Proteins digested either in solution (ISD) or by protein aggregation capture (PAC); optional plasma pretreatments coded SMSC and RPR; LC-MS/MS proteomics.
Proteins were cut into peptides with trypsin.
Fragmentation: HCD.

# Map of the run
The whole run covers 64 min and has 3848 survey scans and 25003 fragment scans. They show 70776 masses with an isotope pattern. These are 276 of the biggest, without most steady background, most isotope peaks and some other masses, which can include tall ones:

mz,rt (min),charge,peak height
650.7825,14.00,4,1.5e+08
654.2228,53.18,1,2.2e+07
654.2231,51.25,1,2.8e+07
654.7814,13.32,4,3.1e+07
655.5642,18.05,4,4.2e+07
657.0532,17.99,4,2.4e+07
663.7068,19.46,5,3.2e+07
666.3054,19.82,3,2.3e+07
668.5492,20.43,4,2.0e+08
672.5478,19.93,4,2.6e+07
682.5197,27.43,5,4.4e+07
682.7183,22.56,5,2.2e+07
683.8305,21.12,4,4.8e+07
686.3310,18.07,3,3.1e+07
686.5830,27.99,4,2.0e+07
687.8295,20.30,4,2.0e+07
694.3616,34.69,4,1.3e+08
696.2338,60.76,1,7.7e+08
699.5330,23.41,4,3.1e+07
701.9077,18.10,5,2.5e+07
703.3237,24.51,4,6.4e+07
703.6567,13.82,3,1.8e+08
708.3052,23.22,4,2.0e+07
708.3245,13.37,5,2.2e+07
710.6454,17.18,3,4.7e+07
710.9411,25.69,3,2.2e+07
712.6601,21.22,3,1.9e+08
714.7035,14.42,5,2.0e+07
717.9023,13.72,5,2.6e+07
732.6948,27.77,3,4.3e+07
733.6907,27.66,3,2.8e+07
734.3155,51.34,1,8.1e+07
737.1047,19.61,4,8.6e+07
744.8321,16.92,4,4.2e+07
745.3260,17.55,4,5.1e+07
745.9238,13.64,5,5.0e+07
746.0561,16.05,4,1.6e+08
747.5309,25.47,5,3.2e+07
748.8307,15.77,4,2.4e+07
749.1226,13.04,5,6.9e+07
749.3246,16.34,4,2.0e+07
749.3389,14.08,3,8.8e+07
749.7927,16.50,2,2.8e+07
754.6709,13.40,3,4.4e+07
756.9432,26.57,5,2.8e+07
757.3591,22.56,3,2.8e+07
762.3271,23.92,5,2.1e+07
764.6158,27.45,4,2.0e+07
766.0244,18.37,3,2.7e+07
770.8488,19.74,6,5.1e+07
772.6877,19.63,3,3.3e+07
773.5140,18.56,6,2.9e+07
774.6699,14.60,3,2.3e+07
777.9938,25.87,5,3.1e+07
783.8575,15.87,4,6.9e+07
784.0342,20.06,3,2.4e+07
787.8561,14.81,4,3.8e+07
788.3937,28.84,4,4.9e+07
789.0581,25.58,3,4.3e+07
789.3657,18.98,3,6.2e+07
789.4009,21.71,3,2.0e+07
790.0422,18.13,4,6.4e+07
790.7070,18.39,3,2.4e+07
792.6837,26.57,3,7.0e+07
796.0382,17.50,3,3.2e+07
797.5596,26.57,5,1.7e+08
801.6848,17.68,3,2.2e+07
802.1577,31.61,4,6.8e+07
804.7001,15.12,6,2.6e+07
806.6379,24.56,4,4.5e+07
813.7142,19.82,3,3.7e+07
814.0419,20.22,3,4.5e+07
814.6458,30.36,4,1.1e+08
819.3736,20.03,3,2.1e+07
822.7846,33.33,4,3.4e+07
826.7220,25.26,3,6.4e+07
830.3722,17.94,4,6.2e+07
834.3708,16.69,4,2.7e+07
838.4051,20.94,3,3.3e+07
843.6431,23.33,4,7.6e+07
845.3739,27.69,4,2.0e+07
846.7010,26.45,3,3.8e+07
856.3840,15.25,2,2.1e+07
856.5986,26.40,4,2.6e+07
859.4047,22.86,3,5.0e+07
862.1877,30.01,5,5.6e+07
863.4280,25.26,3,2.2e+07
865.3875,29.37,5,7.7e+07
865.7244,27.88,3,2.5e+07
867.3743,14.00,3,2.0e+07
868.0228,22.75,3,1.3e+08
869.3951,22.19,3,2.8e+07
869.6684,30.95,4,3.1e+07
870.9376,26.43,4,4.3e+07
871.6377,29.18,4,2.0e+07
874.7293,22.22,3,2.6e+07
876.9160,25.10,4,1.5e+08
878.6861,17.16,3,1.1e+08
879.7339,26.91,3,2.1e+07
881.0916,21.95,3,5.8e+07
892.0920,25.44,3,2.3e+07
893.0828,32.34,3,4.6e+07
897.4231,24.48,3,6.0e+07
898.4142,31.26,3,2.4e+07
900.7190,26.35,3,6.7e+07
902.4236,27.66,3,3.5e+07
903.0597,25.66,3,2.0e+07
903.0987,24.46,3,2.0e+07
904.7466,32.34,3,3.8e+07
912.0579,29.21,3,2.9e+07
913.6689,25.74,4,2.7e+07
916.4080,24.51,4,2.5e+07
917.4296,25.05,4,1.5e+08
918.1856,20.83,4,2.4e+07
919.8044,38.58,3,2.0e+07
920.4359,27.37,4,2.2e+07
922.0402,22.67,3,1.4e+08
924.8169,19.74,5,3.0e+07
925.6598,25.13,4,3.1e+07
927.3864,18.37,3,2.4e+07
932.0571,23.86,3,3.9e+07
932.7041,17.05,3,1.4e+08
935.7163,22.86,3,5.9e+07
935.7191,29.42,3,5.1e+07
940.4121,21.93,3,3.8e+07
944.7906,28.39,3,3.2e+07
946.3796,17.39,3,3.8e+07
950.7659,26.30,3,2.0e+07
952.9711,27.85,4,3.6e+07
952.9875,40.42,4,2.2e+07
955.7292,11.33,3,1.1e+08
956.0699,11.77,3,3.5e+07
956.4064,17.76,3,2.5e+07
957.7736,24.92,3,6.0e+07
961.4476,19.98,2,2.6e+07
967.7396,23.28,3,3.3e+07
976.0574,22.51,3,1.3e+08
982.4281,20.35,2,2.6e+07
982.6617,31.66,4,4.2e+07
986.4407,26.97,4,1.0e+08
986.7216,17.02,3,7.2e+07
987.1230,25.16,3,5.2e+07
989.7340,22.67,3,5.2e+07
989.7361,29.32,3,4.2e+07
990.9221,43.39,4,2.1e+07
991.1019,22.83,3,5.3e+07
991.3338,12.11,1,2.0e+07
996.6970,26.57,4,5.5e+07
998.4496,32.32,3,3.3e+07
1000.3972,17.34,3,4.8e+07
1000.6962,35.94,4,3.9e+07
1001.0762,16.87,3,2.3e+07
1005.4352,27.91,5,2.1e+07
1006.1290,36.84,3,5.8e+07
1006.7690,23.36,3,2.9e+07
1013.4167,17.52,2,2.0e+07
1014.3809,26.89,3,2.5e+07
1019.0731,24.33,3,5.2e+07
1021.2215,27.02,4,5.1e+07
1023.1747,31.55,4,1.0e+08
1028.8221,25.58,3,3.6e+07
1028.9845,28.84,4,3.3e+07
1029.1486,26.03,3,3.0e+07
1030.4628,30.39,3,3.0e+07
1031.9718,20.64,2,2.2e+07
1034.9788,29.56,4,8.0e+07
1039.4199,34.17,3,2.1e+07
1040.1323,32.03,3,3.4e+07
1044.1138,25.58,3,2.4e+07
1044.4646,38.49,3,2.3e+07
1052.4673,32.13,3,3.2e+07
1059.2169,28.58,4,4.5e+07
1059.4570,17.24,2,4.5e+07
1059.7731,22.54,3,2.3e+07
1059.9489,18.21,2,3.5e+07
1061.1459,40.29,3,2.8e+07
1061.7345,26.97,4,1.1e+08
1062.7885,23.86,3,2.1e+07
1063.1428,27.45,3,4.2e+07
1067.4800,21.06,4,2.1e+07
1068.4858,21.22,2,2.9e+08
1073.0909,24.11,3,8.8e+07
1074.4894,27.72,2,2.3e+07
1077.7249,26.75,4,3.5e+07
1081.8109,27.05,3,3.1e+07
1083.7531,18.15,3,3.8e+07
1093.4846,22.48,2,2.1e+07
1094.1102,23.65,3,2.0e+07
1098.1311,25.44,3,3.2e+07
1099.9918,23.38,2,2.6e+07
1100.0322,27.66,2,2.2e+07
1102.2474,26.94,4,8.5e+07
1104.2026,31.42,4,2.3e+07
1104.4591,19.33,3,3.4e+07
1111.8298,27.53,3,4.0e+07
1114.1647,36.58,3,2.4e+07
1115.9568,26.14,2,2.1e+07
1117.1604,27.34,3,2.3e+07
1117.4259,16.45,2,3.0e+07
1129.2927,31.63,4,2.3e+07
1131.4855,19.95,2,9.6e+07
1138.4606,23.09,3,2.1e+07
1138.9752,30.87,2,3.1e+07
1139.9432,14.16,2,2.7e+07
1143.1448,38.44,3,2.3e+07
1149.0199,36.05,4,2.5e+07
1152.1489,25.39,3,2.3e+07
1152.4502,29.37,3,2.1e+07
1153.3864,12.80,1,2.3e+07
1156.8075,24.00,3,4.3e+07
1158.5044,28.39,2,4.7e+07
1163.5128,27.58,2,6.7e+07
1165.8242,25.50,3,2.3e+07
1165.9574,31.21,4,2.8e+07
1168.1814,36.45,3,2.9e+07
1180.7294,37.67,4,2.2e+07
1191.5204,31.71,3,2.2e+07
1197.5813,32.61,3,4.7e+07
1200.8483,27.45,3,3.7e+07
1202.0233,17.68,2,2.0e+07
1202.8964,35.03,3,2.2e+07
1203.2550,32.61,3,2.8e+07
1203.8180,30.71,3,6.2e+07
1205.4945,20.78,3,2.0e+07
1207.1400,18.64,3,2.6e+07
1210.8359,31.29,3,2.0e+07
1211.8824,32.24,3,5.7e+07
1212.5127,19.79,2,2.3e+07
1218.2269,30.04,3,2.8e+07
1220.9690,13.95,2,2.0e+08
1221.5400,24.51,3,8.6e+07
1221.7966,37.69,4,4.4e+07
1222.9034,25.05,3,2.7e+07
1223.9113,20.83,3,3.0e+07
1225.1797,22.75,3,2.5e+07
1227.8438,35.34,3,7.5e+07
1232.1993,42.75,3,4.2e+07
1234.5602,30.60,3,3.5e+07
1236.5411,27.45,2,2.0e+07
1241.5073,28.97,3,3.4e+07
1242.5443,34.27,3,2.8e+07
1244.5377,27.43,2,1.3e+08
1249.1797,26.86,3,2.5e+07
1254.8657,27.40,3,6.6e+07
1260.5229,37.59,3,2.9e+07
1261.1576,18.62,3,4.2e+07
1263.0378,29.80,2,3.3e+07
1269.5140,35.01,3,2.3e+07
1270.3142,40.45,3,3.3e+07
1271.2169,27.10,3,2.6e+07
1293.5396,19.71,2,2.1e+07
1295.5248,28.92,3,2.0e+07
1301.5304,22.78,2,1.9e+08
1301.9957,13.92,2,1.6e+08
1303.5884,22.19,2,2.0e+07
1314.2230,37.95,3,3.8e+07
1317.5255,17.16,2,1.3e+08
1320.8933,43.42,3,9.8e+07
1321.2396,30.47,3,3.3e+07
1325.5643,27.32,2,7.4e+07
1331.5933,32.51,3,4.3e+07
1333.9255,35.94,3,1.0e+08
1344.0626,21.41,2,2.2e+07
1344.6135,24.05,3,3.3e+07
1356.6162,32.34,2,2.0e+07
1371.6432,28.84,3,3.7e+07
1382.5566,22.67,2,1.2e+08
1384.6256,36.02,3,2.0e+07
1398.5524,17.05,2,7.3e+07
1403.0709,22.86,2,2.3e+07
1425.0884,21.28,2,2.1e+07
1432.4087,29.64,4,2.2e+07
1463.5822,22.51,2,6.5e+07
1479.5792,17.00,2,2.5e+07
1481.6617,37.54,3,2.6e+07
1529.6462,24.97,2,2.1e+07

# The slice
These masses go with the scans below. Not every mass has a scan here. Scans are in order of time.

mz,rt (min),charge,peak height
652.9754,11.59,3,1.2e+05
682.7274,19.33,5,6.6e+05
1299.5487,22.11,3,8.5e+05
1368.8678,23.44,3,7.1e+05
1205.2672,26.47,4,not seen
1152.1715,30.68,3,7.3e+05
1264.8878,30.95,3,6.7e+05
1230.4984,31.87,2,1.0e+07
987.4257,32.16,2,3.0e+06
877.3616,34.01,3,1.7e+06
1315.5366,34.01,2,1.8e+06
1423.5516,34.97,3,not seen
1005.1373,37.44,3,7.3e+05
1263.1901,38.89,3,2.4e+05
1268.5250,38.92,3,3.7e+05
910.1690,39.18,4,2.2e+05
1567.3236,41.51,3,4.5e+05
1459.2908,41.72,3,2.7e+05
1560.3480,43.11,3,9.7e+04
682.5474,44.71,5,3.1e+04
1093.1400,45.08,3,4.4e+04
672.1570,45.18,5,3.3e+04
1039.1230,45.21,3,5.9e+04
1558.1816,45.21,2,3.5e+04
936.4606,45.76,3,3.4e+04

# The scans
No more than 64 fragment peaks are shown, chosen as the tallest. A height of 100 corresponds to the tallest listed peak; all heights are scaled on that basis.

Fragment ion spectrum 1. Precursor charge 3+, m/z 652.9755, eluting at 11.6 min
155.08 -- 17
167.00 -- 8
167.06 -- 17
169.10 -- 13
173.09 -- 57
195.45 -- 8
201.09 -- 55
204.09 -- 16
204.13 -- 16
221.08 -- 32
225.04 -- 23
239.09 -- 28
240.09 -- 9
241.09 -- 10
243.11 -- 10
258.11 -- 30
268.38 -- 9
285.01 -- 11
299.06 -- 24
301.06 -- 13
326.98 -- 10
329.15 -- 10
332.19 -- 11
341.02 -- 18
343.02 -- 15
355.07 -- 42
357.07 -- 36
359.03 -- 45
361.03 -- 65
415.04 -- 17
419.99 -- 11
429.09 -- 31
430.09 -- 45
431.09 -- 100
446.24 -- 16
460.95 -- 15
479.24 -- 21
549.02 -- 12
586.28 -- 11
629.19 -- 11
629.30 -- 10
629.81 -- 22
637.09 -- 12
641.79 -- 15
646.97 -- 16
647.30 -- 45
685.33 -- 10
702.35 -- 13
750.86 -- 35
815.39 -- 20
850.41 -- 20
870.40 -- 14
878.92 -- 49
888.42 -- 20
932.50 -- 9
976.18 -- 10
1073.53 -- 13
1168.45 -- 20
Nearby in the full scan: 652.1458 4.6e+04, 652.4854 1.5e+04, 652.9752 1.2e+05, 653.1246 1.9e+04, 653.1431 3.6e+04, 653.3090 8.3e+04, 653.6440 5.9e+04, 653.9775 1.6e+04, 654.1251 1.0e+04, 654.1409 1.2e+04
Identified fragments: a2 173.09; b2 201.09; y2 204.13; b3-H2O 240.09; b3 258.11; b4 329.15; y3 332.19; y4 446.24; y18^3 629.30; y12^2 629.81; precursor-H2O^3 646.97; precursor-NH3^3 647.30; y7-NH3 685.33; y7 702.35; y14^2 750.86; y16^2 850.41; y9-H2O 870.40; y17^2 878.92; y9 888.42; y10 1073.53
Candidates:
#1 AEGAQNQGQK(cam)GEGAQNQGK 0.65
#2 AEGAQNQGQKGE(cam)GAQNQGK 0.10
The site of the modification is ambiguous.

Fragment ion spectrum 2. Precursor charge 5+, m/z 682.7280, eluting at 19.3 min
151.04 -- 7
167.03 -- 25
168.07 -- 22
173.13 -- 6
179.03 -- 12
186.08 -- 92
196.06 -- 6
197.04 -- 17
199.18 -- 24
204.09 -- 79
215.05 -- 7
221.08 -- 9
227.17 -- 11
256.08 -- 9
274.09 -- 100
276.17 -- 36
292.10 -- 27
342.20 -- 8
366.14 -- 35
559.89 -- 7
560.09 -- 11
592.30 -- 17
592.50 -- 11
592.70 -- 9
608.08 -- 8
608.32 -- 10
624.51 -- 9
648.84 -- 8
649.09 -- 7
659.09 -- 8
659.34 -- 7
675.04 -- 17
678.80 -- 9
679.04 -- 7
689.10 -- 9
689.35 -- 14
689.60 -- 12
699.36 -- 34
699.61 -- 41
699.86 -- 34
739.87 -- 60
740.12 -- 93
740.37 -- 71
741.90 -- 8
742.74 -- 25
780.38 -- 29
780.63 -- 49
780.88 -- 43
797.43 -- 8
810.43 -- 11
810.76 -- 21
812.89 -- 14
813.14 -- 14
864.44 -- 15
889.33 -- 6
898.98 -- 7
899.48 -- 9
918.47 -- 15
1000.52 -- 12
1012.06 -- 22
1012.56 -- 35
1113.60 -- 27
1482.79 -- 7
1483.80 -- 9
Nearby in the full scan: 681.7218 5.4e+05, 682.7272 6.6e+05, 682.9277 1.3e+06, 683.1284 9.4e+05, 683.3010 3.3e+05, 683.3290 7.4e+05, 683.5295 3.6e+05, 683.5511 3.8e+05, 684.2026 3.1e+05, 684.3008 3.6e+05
Identified fragments: no assignments
Candidates: unassigned

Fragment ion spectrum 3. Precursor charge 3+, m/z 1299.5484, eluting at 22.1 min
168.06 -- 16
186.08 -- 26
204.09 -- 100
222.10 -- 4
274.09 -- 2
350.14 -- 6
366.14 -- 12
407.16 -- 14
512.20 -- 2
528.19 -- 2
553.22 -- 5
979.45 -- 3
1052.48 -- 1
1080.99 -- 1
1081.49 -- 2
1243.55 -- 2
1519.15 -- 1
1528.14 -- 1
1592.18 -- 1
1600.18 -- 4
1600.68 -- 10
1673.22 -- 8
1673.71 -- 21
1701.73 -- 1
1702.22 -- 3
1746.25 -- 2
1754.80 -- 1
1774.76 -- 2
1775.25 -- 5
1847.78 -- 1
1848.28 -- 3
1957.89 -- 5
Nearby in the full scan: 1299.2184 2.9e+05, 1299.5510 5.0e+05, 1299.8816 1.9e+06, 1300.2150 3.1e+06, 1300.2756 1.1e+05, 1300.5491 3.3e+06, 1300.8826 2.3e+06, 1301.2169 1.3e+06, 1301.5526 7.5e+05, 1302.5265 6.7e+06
Identified fragments: no assignments
Candidates: no peptide assigned

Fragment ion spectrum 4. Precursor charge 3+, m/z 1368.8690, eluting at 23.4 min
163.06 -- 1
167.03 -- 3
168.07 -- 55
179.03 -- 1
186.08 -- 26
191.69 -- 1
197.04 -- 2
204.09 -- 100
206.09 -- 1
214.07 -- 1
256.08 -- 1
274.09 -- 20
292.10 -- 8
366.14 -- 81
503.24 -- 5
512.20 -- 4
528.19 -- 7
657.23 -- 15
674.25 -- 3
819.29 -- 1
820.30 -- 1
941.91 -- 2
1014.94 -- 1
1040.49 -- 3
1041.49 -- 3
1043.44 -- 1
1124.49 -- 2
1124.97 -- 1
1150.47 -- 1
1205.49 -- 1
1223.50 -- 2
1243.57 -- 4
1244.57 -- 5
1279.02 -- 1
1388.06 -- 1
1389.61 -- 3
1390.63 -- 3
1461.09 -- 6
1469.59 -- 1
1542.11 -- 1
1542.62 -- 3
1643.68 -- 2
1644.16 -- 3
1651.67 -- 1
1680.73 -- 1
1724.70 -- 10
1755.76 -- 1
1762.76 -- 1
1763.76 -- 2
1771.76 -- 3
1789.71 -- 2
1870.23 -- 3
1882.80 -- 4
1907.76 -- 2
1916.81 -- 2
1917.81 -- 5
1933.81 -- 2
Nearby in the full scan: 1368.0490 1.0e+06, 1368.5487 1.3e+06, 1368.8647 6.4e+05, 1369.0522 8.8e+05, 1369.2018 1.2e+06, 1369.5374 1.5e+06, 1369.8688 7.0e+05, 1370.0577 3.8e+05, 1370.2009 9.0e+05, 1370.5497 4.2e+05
Identified fragments: no assignments
Candidates: unassigned

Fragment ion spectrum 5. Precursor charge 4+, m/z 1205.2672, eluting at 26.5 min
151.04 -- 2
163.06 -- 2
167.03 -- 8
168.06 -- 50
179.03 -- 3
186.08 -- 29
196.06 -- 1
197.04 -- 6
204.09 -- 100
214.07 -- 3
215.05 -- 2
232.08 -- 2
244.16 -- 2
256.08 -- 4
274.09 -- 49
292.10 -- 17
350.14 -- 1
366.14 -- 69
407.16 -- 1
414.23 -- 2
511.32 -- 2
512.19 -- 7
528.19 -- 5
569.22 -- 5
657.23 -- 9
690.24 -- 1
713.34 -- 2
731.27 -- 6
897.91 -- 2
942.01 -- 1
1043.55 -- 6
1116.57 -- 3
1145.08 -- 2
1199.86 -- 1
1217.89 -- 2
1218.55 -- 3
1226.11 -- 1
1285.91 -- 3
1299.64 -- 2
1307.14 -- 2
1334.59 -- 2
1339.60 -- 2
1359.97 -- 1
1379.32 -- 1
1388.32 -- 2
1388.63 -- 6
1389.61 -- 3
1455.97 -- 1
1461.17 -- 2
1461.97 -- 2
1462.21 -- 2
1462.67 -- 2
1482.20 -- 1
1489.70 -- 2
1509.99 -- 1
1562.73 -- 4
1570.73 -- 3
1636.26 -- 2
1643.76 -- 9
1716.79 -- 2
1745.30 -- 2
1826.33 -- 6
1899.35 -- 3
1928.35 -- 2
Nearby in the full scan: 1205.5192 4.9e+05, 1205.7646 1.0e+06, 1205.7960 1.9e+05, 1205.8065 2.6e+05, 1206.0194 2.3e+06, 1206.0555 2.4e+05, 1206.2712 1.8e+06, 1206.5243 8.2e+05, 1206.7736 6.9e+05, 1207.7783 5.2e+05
Identified fragments: no assignments
Candidates: unassigned

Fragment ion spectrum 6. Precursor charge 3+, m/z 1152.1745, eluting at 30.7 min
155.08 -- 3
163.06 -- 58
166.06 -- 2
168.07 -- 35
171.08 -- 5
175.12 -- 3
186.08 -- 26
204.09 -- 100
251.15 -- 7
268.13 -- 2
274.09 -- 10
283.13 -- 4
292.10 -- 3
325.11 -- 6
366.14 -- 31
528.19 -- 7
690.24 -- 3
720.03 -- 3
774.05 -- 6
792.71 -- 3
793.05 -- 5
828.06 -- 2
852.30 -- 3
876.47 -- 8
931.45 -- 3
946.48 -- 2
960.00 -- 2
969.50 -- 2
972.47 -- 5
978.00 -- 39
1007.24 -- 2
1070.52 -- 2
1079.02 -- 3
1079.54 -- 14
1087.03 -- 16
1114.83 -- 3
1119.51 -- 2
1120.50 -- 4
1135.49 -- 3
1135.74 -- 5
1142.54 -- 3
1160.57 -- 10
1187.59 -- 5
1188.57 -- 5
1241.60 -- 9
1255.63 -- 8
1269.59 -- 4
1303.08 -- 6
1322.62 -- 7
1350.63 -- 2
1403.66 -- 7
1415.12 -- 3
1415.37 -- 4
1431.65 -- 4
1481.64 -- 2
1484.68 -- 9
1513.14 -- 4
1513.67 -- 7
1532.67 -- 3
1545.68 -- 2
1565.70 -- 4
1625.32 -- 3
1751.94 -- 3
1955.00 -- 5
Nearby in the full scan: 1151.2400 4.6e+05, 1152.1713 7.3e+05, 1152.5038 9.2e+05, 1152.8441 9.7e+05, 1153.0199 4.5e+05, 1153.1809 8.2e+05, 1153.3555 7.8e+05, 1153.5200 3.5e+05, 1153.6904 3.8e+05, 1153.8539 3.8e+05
Identified fragments: no assignments
Candidates: none found

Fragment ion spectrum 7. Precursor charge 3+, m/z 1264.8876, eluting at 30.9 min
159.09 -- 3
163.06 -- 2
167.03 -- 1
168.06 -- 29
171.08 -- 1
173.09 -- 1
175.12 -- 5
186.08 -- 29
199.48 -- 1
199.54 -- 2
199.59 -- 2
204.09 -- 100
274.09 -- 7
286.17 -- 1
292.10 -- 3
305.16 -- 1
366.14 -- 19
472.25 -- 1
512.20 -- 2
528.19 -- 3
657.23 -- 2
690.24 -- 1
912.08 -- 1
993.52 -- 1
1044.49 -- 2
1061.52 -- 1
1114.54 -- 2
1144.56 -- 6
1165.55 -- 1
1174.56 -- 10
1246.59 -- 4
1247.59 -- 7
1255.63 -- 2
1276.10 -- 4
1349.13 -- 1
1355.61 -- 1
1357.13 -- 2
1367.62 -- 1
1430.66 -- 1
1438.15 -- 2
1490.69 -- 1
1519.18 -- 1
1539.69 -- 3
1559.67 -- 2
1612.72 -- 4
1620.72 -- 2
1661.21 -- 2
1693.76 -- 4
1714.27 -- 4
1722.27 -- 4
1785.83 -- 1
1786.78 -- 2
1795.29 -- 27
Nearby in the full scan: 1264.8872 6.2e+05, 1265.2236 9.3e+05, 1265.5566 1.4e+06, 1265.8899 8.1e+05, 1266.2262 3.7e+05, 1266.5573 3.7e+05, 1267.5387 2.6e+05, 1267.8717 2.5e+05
Identified fragments: W immonium 159.09; oxonium HexNAc-2H2O 168.06; b2 173.09; y1 175.12; oxonium HexNAc-H2O 186.08; oxonium HexNAc 204.09; b3 286.17; oxonium HexHexNAc 366.14; b4 472.25; oxonium HexHexNAcFuc 512.20; oxonium Hex2HexNAc 528.19; Y1^2 1174.56; Y1+Fuc^2 1247.59; Y2^2 1276.10; Y2+Fuc^2 1349.13; b12 1355.61; Y3^2 1357.13; Y4^2 1438.15; Y5^2 1519.18
Candidates:
#1 TALWVATDHNMDNTSTVLR, glycosylated (about 1648 Da of glycan, composition uncertain) 0.90

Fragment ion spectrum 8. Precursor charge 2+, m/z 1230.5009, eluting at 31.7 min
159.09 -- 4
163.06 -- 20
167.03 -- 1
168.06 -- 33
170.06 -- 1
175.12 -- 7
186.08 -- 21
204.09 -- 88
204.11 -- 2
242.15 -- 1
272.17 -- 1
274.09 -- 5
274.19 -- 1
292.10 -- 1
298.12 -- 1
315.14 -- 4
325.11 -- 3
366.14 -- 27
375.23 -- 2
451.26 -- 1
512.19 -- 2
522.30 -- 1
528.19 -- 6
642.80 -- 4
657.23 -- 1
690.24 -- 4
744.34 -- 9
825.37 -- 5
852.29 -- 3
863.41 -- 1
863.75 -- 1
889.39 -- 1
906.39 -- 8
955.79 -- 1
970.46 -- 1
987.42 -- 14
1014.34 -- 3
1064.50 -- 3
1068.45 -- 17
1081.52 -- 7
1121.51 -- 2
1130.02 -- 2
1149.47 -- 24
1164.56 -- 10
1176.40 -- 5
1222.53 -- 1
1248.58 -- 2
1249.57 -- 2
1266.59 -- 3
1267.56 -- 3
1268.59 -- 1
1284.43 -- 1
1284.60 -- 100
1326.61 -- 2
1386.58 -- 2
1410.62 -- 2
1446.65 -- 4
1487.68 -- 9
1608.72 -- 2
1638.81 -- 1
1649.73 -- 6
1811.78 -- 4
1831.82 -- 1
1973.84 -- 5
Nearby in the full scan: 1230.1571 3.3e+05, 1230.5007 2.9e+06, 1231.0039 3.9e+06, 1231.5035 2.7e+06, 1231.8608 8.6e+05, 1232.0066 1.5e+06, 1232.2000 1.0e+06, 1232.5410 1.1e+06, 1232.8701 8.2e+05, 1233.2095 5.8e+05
Identified fragments: W immonium 159.09; oxonium HexNAc-2H2O 168.06; y1 175.12; oxonium HexNAc-H2O 186.08; oxonium HexNAc 204.09; y2 274.19; b2-NH3 298.12; b2 315.14; oxonium HexHexNAc 366.14; y3 375.23; y4 522.30; oxonium Hex2HexNAc 528.19; Y1^2 642.80; Y2^2 744.34; Y3^2 825.37; Y4^2 906.39; Y5^2 987.42; Y0 1081.52; Y1 1284.60; Y2 1487.68; Y3 1649.73; Y4 1811.78; Y5 1973.84
Candidates:
#1 WQMNFTVR with an N-glycan of about 1378 Da, composition not settled 0.90

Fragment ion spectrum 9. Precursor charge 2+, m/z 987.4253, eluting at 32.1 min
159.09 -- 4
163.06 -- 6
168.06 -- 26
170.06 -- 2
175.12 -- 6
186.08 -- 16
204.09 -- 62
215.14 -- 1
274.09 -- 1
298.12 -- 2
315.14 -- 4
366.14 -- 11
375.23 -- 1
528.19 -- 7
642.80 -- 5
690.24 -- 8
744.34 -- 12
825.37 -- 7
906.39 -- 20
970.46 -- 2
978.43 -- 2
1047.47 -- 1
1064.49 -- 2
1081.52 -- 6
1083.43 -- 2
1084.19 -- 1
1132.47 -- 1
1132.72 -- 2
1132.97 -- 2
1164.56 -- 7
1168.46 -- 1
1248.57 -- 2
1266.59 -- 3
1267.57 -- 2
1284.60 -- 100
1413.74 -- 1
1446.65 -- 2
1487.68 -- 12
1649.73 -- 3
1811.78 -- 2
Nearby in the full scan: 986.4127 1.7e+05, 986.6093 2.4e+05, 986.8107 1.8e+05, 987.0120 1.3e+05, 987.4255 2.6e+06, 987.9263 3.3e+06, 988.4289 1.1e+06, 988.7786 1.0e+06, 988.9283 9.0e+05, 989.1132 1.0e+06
Identified fragments: W immonium 159.09; oxonium HexNAc-2H2O 168.06; y1 175.12; oxonium HexNAc-H2O 186.08; oxonium HexNAc 204.09; b2-NH3 298.12; b2 315.14; oxonium HexHexNAc 366.14; y3 375.23; oxonium Hex2HexNAc 528.19; Y1^2 642.80; Y2^2 744.34; Y3^2 825.37; Y4^2 906.39; Y0 1081.52; Y1 1284.60; Y2 1487.68; Y3 1649.73; Y4 1811.78
Candidates:
#1 WQMN(HexNAc2Hex3)FTVR 0.90

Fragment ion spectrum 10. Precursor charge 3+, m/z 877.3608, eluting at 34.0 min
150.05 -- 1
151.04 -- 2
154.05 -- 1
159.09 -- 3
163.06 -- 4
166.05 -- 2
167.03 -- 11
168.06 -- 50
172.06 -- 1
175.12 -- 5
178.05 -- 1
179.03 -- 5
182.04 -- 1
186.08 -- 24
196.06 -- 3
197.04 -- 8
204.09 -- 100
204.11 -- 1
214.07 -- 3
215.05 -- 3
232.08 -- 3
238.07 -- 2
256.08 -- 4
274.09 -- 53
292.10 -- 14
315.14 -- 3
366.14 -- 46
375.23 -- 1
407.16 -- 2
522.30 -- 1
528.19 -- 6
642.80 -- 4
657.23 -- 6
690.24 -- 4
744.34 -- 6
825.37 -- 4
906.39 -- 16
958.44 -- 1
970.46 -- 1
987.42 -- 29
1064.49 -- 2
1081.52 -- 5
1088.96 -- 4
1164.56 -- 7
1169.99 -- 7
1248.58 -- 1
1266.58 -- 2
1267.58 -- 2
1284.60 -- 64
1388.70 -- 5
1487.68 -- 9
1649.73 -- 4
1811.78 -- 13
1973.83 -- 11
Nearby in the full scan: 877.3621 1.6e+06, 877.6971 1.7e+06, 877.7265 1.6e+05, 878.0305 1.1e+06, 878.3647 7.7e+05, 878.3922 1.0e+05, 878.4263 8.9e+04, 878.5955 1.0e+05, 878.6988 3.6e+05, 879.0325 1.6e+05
Identified fragments: W immonium 159.09; oxonium HexNAc-2H2O 168.06; y1 175.12; oxonium HexNAc-H2O 186.08; oxonium HexNAc 204.09; oxonium NeuAc-H2O 274.09; oxonium NeuAc 292.10; b2 315.14; oxonium HexHexNAc 366.14; y3 375.23; y4 522.30; oxonium Hex2HexNAc 528.19; Y1^2 642.80; oxonium HexHexNAcNeuAc 657.23; Y2^2 744.34; Y3^2 825.37; Y4^2 906.39; Y5^2 987.42; Y0 1081.52; Y1 1284.60; Y2 1487.68; Y3 1649.73; Y4 1811.78; Y5 1973.83
Candidates:
#1 WQMN(HexNAc3Hex4NeuAc1)FTVR 0.90

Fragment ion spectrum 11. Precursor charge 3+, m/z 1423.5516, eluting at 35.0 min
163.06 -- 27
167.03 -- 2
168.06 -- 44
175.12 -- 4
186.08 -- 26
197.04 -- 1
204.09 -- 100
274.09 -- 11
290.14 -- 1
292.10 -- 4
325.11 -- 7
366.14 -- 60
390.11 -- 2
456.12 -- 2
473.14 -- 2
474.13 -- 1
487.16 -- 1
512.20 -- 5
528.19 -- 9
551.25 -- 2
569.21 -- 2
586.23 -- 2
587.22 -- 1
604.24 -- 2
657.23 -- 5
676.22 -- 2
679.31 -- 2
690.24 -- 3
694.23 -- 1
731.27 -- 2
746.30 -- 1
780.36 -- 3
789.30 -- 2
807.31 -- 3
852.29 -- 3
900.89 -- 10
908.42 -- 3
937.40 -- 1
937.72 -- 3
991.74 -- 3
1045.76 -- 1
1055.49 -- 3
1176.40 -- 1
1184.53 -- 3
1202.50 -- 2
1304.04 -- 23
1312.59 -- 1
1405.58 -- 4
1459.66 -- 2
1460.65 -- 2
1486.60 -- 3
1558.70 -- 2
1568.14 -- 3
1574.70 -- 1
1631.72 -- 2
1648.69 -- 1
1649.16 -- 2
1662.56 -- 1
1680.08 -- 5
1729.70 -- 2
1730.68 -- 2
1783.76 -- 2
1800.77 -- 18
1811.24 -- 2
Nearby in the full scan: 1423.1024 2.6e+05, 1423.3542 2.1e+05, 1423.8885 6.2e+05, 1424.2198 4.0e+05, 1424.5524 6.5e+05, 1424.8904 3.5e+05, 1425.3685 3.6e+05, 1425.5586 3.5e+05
Identified fragments: oxonium HexNAc-2H2O 168.06; y1 175.12; oxonium HexNAc-H2O 186.08; oxonium HexNAc 204.09; y2 290.14; oxonium HexHexNAc 366.14; b3 390.11; b4-H2O 473.14; b4-NH3 474.13; oxonium Hex2HexNAc 528.19; y4 551.25; b5-H2O 586.23; b5 604.24; y5 679.31; int PEDFQE 746.30; y6 780.36; y14^2 900.89; y7 908.42; Y2^3 937.40; y8 1055.49; y9 1184.53; Y0^2 1202.50; Y1^2 1304.04; y10 1312.59; Y2^2 1405.58; y11 1459.66; y11 13C 1460.65; Y3^2 1486.60; y14-NH3 1783.76; y14 1800.77
Candidates:
#1 C(cam)NDTIPEDFQEFQTQNFDR, glycosylated (about 1865 Da of glycan, composition uncertain) 0.90

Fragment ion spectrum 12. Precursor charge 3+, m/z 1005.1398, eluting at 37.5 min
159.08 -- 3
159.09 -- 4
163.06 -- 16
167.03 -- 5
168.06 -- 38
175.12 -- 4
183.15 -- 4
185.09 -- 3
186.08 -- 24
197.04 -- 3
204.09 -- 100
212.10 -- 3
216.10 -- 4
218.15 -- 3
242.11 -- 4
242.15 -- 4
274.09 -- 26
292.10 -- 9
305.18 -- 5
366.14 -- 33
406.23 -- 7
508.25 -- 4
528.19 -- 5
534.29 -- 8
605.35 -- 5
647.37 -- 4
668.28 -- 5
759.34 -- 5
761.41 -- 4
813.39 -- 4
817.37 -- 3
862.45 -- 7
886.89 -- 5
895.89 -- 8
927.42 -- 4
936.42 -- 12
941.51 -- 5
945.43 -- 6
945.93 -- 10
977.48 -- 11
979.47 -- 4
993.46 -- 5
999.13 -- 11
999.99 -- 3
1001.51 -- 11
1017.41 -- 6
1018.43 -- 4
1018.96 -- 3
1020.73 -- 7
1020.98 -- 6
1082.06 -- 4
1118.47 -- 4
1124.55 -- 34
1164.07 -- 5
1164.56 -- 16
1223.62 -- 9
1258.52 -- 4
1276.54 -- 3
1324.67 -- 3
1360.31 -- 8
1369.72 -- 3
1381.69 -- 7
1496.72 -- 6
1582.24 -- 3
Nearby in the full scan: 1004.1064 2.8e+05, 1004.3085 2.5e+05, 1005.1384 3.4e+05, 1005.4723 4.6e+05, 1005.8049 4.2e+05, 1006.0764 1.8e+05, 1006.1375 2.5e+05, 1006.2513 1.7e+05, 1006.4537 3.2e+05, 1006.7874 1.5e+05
Identified fragments: W immonium 159.09; y2 218.15; y3 305.18; y4 406.23; b5 508.25; y5 534.29; y6 647.37; b6 668.28; b13^2 759.34; y7 761.41; y8 862.45; b16-H2O^2 886.89; b16^2 895.89; b17-H2O^2 936.42; b17^2 945.43; b17^2 13C 945.93; y9 977.48; precursor-H2O^3 999.13; b8 1017.41; b18^2 1018.96; b9 1118.47; y10 1124.55; y21-H2O^2 1164.56; y11 1223.62; b11-H2O 1258.52; b11 1276.54; y12 1324.67; y13 1381.69; y14 1496.72
Candidates:
#1 GDVVHC(cam)WYTGTLQDGTVFDTNIQTSAK 0.99

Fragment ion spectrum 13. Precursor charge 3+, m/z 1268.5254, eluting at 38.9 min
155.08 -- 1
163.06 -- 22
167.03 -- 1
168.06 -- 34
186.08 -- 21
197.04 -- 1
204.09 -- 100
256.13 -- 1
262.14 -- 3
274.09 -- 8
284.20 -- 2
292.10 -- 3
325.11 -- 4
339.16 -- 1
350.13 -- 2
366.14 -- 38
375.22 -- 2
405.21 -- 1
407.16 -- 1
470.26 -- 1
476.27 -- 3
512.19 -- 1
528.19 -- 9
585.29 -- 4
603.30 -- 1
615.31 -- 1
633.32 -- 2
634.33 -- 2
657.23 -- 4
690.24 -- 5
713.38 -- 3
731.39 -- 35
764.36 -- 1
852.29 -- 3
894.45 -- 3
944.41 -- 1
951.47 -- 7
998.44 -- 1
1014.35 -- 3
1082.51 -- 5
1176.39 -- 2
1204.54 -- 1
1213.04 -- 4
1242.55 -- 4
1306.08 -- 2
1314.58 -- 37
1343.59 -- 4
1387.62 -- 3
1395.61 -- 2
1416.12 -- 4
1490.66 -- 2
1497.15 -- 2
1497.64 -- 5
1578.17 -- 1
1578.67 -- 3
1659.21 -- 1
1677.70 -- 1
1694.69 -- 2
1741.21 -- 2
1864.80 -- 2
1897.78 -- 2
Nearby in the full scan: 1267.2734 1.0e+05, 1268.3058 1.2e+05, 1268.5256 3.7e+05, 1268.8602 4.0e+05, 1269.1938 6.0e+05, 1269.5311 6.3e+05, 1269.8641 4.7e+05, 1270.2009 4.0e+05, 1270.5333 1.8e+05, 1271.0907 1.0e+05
Identified fragments: int PG 155.08; oxonium HexNAc-2H2O 168.06; oxonium HexNAc-H2O 186.08; oxonium HexNAc 204.09; int PGT 256.13; y2 262.14; b3 284.20; int YAD 350.13; oxonium HexHexNAc 366.14; y3 375.22; int GIYA 405.21; int PGTTL 470.26; y4 476.27; oxonium Hex2HexNAc 528.19; int PGTTLD 585.29; b6-H2O 615.31; b6 633.32; y6 634.33; y7-H2O 713.38; y7 731.39; b7 764.36; y8 894.45; Y2^3 944.41; y9 951.47; Y3^3 998.44; Y0^2 1213.04; y11 1242.55; Y1^2 1314.58; b12 1343.59; Y2^2 1416.12; y13 1490.66; Y3^2 1497.15; Y3^2 13C 1497.64; Y4^2 1578.17; Y4^2 13C 1578.67; Y5^2 1659.21; b15 1694.69
Candidates:
#1 LGIYADMGNFTC(cam)MGYPGTTLDK carrying about 1378 Da of N-glycan of unsettled composition 0.90

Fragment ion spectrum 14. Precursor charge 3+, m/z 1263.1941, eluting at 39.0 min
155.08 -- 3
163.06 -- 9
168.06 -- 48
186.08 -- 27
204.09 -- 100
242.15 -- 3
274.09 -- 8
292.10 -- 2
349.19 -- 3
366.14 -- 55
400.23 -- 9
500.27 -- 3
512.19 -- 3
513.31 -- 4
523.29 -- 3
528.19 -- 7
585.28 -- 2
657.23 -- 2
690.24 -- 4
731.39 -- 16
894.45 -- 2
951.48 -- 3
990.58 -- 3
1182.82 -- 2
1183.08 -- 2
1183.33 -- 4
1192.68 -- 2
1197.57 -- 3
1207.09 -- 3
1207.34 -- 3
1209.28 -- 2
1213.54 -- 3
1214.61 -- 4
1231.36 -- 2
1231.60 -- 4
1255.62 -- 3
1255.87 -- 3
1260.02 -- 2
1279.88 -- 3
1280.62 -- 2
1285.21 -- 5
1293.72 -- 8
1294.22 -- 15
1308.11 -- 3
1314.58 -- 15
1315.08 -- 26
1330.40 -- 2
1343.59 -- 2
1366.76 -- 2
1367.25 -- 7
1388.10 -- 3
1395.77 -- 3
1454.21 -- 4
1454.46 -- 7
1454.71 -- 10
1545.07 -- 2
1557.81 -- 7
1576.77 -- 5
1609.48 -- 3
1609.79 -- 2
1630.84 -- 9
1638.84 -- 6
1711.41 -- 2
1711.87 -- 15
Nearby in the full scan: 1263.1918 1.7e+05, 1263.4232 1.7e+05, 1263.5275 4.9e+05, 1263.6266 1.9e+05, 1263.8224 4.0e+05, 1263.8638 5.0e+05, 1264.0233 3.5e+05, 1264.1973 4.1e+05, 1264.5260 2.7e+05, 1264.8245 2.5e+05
Identified fragments: no assignments
Candidates: no peptide assigned

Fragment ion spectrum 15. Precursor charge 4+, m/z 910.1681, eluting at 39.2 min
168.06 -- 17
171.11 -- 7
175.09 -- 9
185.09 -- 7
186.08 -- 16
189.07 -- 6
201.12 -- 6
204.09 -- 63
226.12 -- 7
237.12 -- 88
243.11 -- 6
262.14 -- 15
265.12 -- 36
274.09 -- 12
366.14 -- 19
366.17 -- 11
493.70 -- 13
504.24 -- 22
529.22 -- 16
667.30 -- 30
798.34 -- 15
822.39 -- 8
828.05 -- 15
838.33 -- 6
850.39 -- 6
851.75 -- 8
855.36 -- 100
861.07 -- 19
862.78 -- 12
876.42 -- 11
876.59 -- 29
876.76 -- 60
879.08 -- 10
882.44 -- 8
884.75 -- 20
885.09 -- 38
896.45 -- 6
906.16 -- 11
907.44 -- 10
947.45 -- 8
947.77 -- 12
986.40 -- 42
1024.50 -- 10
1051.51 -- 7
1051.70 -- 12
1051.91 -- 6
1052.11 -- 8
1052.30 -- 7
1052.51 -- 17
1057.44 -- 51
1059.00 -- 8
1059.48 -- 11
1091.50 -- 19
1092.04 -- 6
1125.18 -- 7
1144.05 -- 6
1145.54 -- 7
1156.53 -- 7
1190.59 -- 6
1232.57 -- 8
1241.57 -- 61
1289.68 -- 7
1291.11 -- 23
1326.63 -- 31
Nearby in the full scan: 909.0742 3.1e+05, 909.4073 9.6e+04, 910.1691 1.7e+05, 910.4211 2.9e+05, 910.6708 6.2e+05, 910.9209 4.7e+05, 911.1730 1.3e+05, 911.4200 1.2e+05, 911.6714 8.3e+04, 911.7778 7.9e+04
Identified fragments: int VA 171.11; int PS 185.09; int MG 189.07; int VT 201.12; a2 237.12; int NQ 243.11; y2 262.14; b2 265.12; b3 366.17; y8^2 493.70; y4 504.24; y9^2 529.22; y5 667.30; y6 798.34; b23^3 828.05; y7-NH3 838.33; y7 855.36; b24^3 861.07; b25^3 884.75; b25^3 13C 885.09; b16^2 896.45; b27^3 947.45; y8 986.40; y9 1057.44; y31^3 1125.18; b23-H2O^2 1232.57; b23^2 1241.57; b24^2 1291.11; b25^2 1326.63
Candidates:
#1 TYTPSDGTQKVTYLVHNFEEGGGVAMGMYNQDK 0.90

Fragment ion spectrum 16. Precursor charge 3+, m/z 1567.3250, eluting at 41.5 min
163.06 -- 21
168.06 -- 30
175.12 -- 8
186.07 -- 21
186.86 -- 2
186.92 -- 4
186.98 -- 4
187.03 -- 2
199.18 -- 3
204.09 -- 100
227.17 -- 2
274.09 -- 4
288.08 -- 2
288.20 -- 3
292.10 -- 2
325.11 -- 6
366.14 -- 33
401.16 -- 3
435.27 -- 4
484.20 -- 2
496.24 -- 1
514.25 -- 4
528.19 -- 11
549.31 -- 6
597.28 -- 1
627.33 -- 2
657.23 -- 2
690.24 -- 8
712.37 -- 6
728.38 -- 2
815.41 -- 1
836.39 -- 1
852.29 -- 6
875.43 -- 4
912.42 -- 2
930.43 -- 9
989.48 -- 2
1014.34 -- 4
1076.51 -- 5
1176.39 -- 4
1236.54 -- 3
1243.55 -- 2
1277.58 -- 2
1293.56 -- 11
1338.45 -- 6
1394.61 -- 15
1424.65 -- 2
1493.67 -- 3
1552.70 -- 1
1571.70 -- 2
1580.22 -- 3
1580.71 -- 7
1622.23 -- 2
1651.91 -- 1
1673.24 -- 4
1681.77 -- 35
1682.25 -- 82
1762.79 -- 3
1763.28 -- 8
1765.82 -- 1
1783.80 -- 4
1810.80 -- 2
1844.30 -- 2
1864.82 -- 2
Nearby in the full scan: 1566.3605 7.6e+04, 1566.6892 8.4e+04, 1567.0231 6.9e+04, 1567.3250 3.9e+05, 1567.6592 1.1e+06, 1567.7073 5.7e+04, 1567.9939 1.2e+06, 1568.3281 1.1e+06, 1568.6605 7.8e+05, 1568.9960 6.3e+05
Identified fragments: no assignments
Candidates: no peptide assigned

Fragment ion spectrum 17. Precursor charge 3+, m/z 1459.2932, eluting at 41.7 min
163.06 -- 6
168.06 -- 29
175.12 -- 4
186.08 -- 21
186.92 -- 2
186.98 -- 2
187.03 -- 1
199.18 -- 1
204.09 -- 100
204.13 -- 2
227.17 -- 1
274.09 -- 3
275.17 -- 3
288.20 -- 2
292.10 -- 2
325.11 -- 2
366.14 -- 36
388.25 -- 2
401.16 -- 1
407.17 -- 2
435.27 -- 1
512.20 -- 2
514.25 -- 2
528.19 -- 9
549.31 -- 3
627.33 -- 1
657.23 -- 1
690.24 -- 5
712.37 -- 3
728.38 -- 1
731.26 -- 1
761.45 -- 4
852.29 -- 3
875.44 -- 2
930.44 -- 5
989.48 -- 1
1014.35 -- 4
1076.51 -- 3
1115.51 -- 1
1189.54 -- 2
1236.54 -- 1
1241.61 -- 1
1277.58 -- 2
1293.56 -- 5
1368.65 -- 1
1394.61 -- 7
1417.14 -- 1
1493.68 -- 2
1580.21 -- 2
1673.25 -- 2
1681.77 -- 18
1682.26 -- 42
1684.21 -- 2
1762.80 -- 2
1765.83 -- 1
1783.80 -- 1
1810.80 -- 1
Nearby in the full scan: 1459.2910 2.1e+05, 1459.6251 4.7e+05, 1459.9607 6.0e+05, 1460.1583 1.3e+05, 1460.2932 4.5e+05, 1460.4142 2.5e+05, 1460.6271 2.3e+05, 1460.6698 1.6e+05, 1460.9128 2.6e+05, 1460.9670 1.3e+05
Identified fragments: oxonium HexNAc-2H2O 168.06; y1 175.12; oxonium HexNAc-H2O 186.08; a2 199.18; oxonium HexNAc 204.09; b2 227.17; y2 288.20; oxonium HexHexNAc 366.14; int LDGD 401.16; y3 435.27; b5 514.25; oxonium Hex2HexNAc 528.19; y4 549.31; b6 627.33; y5 712.37; b7 728.38; y6 875.44; b9 930.44; y7 989.48; y8 1076.51; y9 1236.54; b12 1277.58; y10 1293.56; y11 1394.61; y12 1493.68; Y0^2 1580.21; Y1^2 1681.77; Y1^2 13C 1682.26; b16 1765.83
Candidates:
#1 LLDGDLTSDPSYFQNVTGC(cam)SNYYNFLR carrying about 1216 Da of N-glycan of unsettled composition 0.90

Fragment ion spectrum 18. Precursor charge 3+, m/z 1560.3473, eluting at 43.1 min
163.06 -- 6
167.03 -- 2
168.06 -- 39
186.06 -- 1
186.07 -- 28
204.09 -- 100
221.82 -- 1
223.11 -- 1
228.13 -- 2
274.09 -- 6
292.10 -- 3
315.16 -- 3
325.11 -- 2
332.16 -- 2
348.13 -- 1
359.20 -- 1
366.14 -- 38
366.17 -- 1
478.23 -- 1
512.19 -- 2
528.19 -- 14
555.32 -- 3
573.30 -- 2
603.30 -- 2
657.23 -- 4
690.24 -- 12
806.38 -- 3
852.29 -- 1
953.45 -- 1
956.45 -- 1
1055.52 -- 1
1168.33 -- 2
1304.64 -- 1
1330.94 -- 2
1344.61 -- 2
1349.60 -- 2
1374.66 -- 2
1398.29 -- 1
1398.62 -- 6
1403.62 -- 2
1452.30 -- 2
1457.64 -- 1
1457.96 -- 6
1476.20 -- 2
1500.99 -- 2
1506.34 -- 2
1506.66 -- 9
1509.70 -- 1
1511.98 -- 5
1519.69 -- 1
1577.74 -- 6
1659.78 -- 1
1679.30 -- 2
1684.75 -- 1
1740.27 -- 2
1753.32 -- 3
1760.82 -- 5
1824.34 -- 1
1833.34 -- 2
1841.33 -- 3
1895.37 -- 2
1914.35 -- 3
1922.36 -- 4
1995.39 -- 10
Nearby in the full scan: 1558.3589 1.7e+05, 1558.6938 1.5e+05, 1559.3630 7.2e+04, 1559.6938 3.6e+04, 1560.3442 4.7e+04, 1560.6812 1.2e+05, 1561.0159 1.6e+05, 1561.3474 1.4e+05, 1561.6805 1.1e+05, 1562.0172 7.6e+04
Identified fragments: no assignments
Candidates: not identified

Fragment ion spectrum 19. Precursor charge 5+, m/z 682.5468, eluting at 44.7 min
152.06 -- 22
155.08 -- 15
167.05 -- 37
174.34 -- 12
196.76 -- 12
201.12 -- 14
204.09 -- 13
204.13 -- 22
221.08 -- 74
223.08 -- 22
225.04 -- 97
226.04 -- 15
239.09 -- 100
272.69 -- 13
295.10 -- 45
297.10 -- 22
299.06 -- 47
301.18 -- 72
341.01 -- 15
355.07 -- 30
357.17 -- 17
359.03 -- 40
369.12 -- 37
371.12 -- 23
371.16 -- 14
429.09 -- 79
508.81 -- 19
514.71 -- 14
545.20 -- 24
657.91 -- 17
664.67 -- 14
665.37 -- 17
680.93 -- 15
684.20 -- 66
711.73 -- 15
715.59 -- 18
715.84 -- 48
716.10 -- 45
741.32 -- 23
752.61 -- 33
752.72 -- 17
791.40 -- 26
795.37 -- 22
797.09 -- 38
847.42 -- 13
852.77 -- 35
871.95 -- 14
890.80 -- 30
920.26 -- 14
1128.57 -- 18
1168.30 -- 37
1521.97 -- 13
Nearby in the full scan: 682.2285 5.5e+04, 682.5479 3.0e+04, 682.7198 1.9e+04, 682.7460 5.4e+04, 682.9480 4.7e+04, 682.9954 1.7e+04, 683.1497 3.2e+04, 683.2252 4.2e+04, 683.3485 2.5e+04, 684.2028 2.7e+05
Identified fragments: y2 204.13; y3 301.18; y9^2 508.81; b5 545.20; b7 741.32; y19^3 752.72; y19^2 1128.57
Candidates:
#1 TPADC(cam)PVIAIDSFRHMYVFGDFKDVLIPGK 0.60

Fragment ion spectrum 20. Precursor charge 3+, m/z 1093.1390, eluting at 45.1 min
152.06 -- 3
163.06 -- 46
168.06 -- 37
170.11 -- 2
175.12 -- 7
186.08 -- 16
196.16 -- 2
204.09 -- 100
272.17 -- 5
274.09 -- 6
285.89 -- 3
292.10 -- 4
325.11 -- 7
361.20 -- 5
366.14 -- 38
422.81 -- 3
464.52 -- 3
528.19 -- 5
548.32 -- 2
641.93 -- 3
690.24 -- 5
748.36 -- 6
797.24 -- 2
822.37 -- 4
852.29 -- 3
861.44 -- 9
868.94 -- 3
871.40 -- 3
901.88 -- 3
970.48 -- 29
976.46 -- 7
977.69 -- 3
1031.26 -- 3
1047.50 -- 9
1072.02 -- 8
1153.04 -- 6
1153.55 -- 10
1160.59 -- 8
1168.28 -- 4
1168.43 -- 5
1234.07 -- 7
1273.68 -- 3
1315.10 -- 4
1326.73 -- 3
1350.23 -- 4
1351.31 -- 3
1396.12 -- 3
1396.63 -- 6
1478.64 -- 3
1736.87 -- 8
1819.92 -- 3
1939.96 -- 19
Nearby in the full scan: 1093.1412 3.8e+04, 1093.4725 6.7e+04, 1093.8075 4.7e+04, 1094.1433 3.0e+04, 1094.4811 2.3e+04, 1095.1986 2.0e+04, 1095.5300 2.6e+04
Identified fragments: oxonium HexNAc-2H2O 168.06; y1 175.12; oxonium HexNAc-H2O 186.08; oxonium HexNAc 204.09; y2 361.20; oxonium HexHexNAc 366.14; oxonium Hex2HexNAc 528.19; y5 748.36; y6 861.44; Y0^2 868.94; Y1^2 970.48; y7 976.46; y8 1047.50; Y2^2 1072.02; Y3^2 1153.04; Y3^2 13C 1153.55; y9 1160.59; Y4^2 1234.07; y10 1273.68; Y5^2 1315.10; Y0 1736.87; Y1 1939.96
Candidates:
#1 VNYSLLADIC(cam)NLWR, glycosylated (about 1541 Da of glycan, composition uncertain) 0.90

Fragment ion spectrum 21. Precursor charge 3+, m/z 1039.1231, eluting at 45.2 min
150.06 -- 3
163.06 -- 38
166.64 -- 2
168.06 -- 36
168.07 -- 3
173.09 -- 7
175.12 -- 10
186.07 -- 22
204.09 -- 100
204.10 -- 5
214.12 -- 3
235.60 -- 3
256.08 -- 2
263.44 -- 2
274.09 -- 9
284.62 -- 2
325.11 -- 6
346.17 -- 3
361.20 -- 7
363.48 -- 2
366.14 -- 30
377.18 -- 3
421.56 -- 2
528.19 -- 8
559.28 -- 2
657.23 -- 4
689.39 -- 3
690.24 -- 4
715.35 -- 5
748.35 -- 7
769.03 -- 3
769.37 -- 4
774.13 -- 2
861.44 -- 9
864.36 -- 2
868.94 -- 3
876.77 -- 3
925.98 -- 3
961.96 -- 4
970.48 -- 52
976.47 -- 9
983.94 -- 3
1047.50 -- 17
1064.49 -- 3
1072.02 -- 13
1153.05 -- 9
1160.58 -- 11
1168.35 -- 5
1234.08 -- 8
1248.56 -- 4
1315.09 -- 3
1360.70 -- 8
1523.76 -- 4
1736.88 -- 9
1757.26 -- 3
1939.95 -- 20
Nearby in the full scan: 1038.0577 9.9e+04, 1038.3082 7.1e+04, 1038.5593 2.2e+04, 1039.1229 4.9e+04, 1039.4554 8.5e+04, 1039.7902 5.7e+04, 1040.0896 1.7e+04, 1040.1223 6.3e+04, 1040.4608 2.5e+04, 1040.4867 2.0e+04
Identified fragments: oxonium HexNAc-2H2O 168.06; y1 175.12; oxonium HexNAc-H2O 186.07; oxonium HexNAc 204.09; b2 214.12; y2 361.20; oxonium HexHexNAc 366.14; b3 377.18; oxonium Hex2HexNAc 528.19; b5-H2O 559.28; y5 748.35; Y3^3 769.03; Y3^3 13C 769.37; y6 861.44; Y0^2 868.94; Y1^2 970.48; y7 976.47; y8 1047.50; Y2^2 1072.02; Y3^2 1153.05; y9 1160.58; Y4^2 1234.08; Y5^2 1315.09; y11 1360.70; y12 1523.76; Y0 1736.88; Y1 1939.95
Candidates:
#1 VN(HexNAc2Hex6)YSLLADIC(cam)NLWR 0.90

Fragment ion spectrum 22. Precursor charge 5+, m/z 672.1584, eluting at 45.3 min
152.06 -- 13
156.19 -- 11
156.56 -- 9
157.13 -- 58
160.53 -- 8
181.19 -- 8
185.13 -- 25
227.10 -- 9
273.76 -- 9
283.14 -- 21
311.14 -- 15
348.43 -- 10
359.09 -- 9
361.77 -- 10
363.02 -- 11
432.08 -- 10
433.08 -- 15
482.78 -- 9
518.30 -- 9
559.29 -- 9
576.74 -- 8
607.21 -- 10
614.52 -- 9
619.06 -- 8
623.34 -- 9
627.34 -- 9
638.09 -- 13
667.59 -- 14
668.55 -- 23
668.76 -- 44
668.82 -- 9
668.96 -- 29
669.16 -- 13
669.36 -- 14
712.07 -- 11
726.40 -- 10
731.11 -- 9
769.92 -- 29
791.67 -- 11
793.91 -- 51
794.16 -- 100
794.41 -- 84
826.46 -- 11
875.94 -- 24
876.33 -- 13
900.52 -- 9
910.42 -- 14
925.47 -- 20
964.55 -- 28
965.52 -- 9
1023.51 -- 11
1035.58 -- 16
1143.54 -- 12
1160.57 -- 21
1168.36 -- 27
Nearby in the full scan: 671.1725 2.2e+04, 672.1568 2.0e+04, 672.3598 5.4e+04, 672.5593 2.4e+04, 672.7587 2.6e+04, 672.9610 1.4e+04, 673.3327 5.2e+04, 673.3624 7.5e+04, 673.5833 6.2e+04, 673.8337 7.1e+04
Identified fragments: a2 157.13; b2 185.13; precursor-H2O^5 668.55; precursor-NH3^5 668.76; precursor-NH3^5 13C 668.96; precursor-NH3^5 13C2 669.16; precursor-NH3^5 13C3 669.36; y13^2 794.41; y14^2 875.94; y7 910.42; y15^2 925.47; y8 1023.51; y9-NH3 1143.54; y9 1160.57
Candidates:
#1 AITSAYYRGAVGALLVYDIAKHLTYENVER 0.60

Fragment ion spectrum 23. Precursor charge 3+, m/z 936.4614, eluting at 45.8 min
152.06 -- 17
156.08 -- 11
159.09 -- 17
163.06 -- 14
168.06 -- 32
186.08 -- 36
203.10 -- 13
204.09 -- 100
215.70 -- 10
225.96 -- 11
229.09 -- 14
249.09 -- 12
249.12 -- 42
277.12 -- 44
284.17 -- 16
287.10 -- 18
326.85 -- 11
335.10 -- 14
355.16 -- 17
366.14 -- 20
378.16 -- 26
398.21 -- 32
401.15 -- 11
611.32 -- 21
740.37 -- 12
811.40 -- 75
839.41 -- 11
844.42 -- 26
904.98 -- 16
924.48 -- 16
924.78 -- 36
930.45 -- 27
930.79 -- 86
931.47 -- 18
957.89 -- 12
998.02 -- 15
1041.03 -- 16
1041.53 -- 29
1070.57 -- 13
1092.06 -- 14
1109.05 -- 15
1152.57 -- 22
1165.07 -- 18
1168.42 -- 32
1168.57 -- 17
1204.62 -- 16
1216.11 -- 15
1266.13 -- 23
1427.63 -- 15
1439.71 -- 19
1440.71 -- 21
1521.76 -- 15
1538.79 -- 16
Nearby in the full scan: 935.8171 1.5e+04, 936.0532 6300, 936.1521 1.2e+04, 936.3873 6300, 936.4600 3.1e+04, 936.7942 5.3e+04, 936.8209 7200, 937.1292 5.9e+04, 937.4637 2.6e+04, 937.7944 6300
Identified fragments: W immonium 159.09; int TT 203.10; int NN 229.09; int TM(ox) 249.09; a2 249.12; b2 277.12; y2 284.17; b3 378.16; y3 398.21; y5 611.32; y6 740.37; y7 811.40; y23^3 844.42; y8 924.48; precursor-H2O^3 930.45; precursor-NH3^3 930.79; y19^2 1041.03; y19^2 13C 1041.53; y10 1152.57; y21^2 1165.07; y23^2 1266.13; y13 1439.71; y13 13C 1440.71; y14-NH3 1521.76; y14 1538.79
Candidates:
#1 FETTM(ox)TSWGLVVSSINNIAENVNHK 0.99

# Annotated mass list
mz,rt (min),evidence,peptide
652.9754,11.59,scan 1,AEGAQNQGQK(cam)GEGAQNQGK (uncertain)
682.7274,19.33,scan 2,unknown
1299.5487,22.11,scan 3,unknown
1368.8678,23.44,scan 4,unknown
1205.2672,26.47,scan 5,unknown
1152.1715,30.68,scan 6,unknown
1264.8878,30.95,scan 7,"TALWVATDHNMDNTSTVLR with an N-glycan of about 1648 Da, composition not settled"
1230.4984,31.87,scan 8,"WQMNFTVR, glycosylated (about 1378 Da of glycan, composition uncertain)"
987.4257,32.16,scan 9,WQMN(HexNAc2Hex3)FTVR
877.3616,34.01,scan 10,WQMN(HexNAc3Hex4NeuAc1)FTVR
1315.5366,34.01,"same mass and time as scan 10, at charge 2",WQMN(HexNAc3Hex4NeuAc1)FTVR
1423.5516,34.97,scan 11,C(cam)NDTIPEDFQEFQTQNFDR plus an N-glycan near 1865 Da; its composition is open
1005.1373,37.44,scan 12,GDVVHC(cam)WYTGTLQDGTVFDTNIQTSAK
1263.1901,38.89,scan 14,unknown
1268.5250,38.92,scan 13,"LGIYADMGNFTC(cam)MGYPGTTLDK, glycosylated (about 1378 Da of glycan, composition uncertain)"
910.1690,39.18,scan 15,TYTPSDGTQKVTYLVHNFEEGGGVAMGMYNQDK
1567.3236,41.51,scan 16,unknown
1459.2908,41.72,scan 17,"LLDGDLTSDPSYFQNVTGC(cam)SNYYNFLR, glycosylated (about 1216 Da of glycan, composition uncertain)"
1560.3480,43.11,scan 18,unknown
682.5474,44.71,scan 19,TPADC(cam)PVIAIDSFRHMYVFGDFKDVLIPGK (uncertain)
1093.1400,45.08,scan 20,VNYSLLADIC(cam)NLWR plus an N-glycan near 1541 Da; its composition is open
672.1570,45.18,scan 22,AITSAYYRGAVGALLVYDIAKHLTYENVER (uncertain)
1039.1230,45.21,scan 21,VN(HexNAc2Hex6)YSLLADIC(cam)NLWR
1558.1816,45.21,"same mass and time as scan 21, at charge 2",VN(HexNAc2Hex6)YSLLADIC(cam)NLWR
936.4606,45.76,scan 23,FETTM(ox)TSWGLVVSSINNIAENVNHK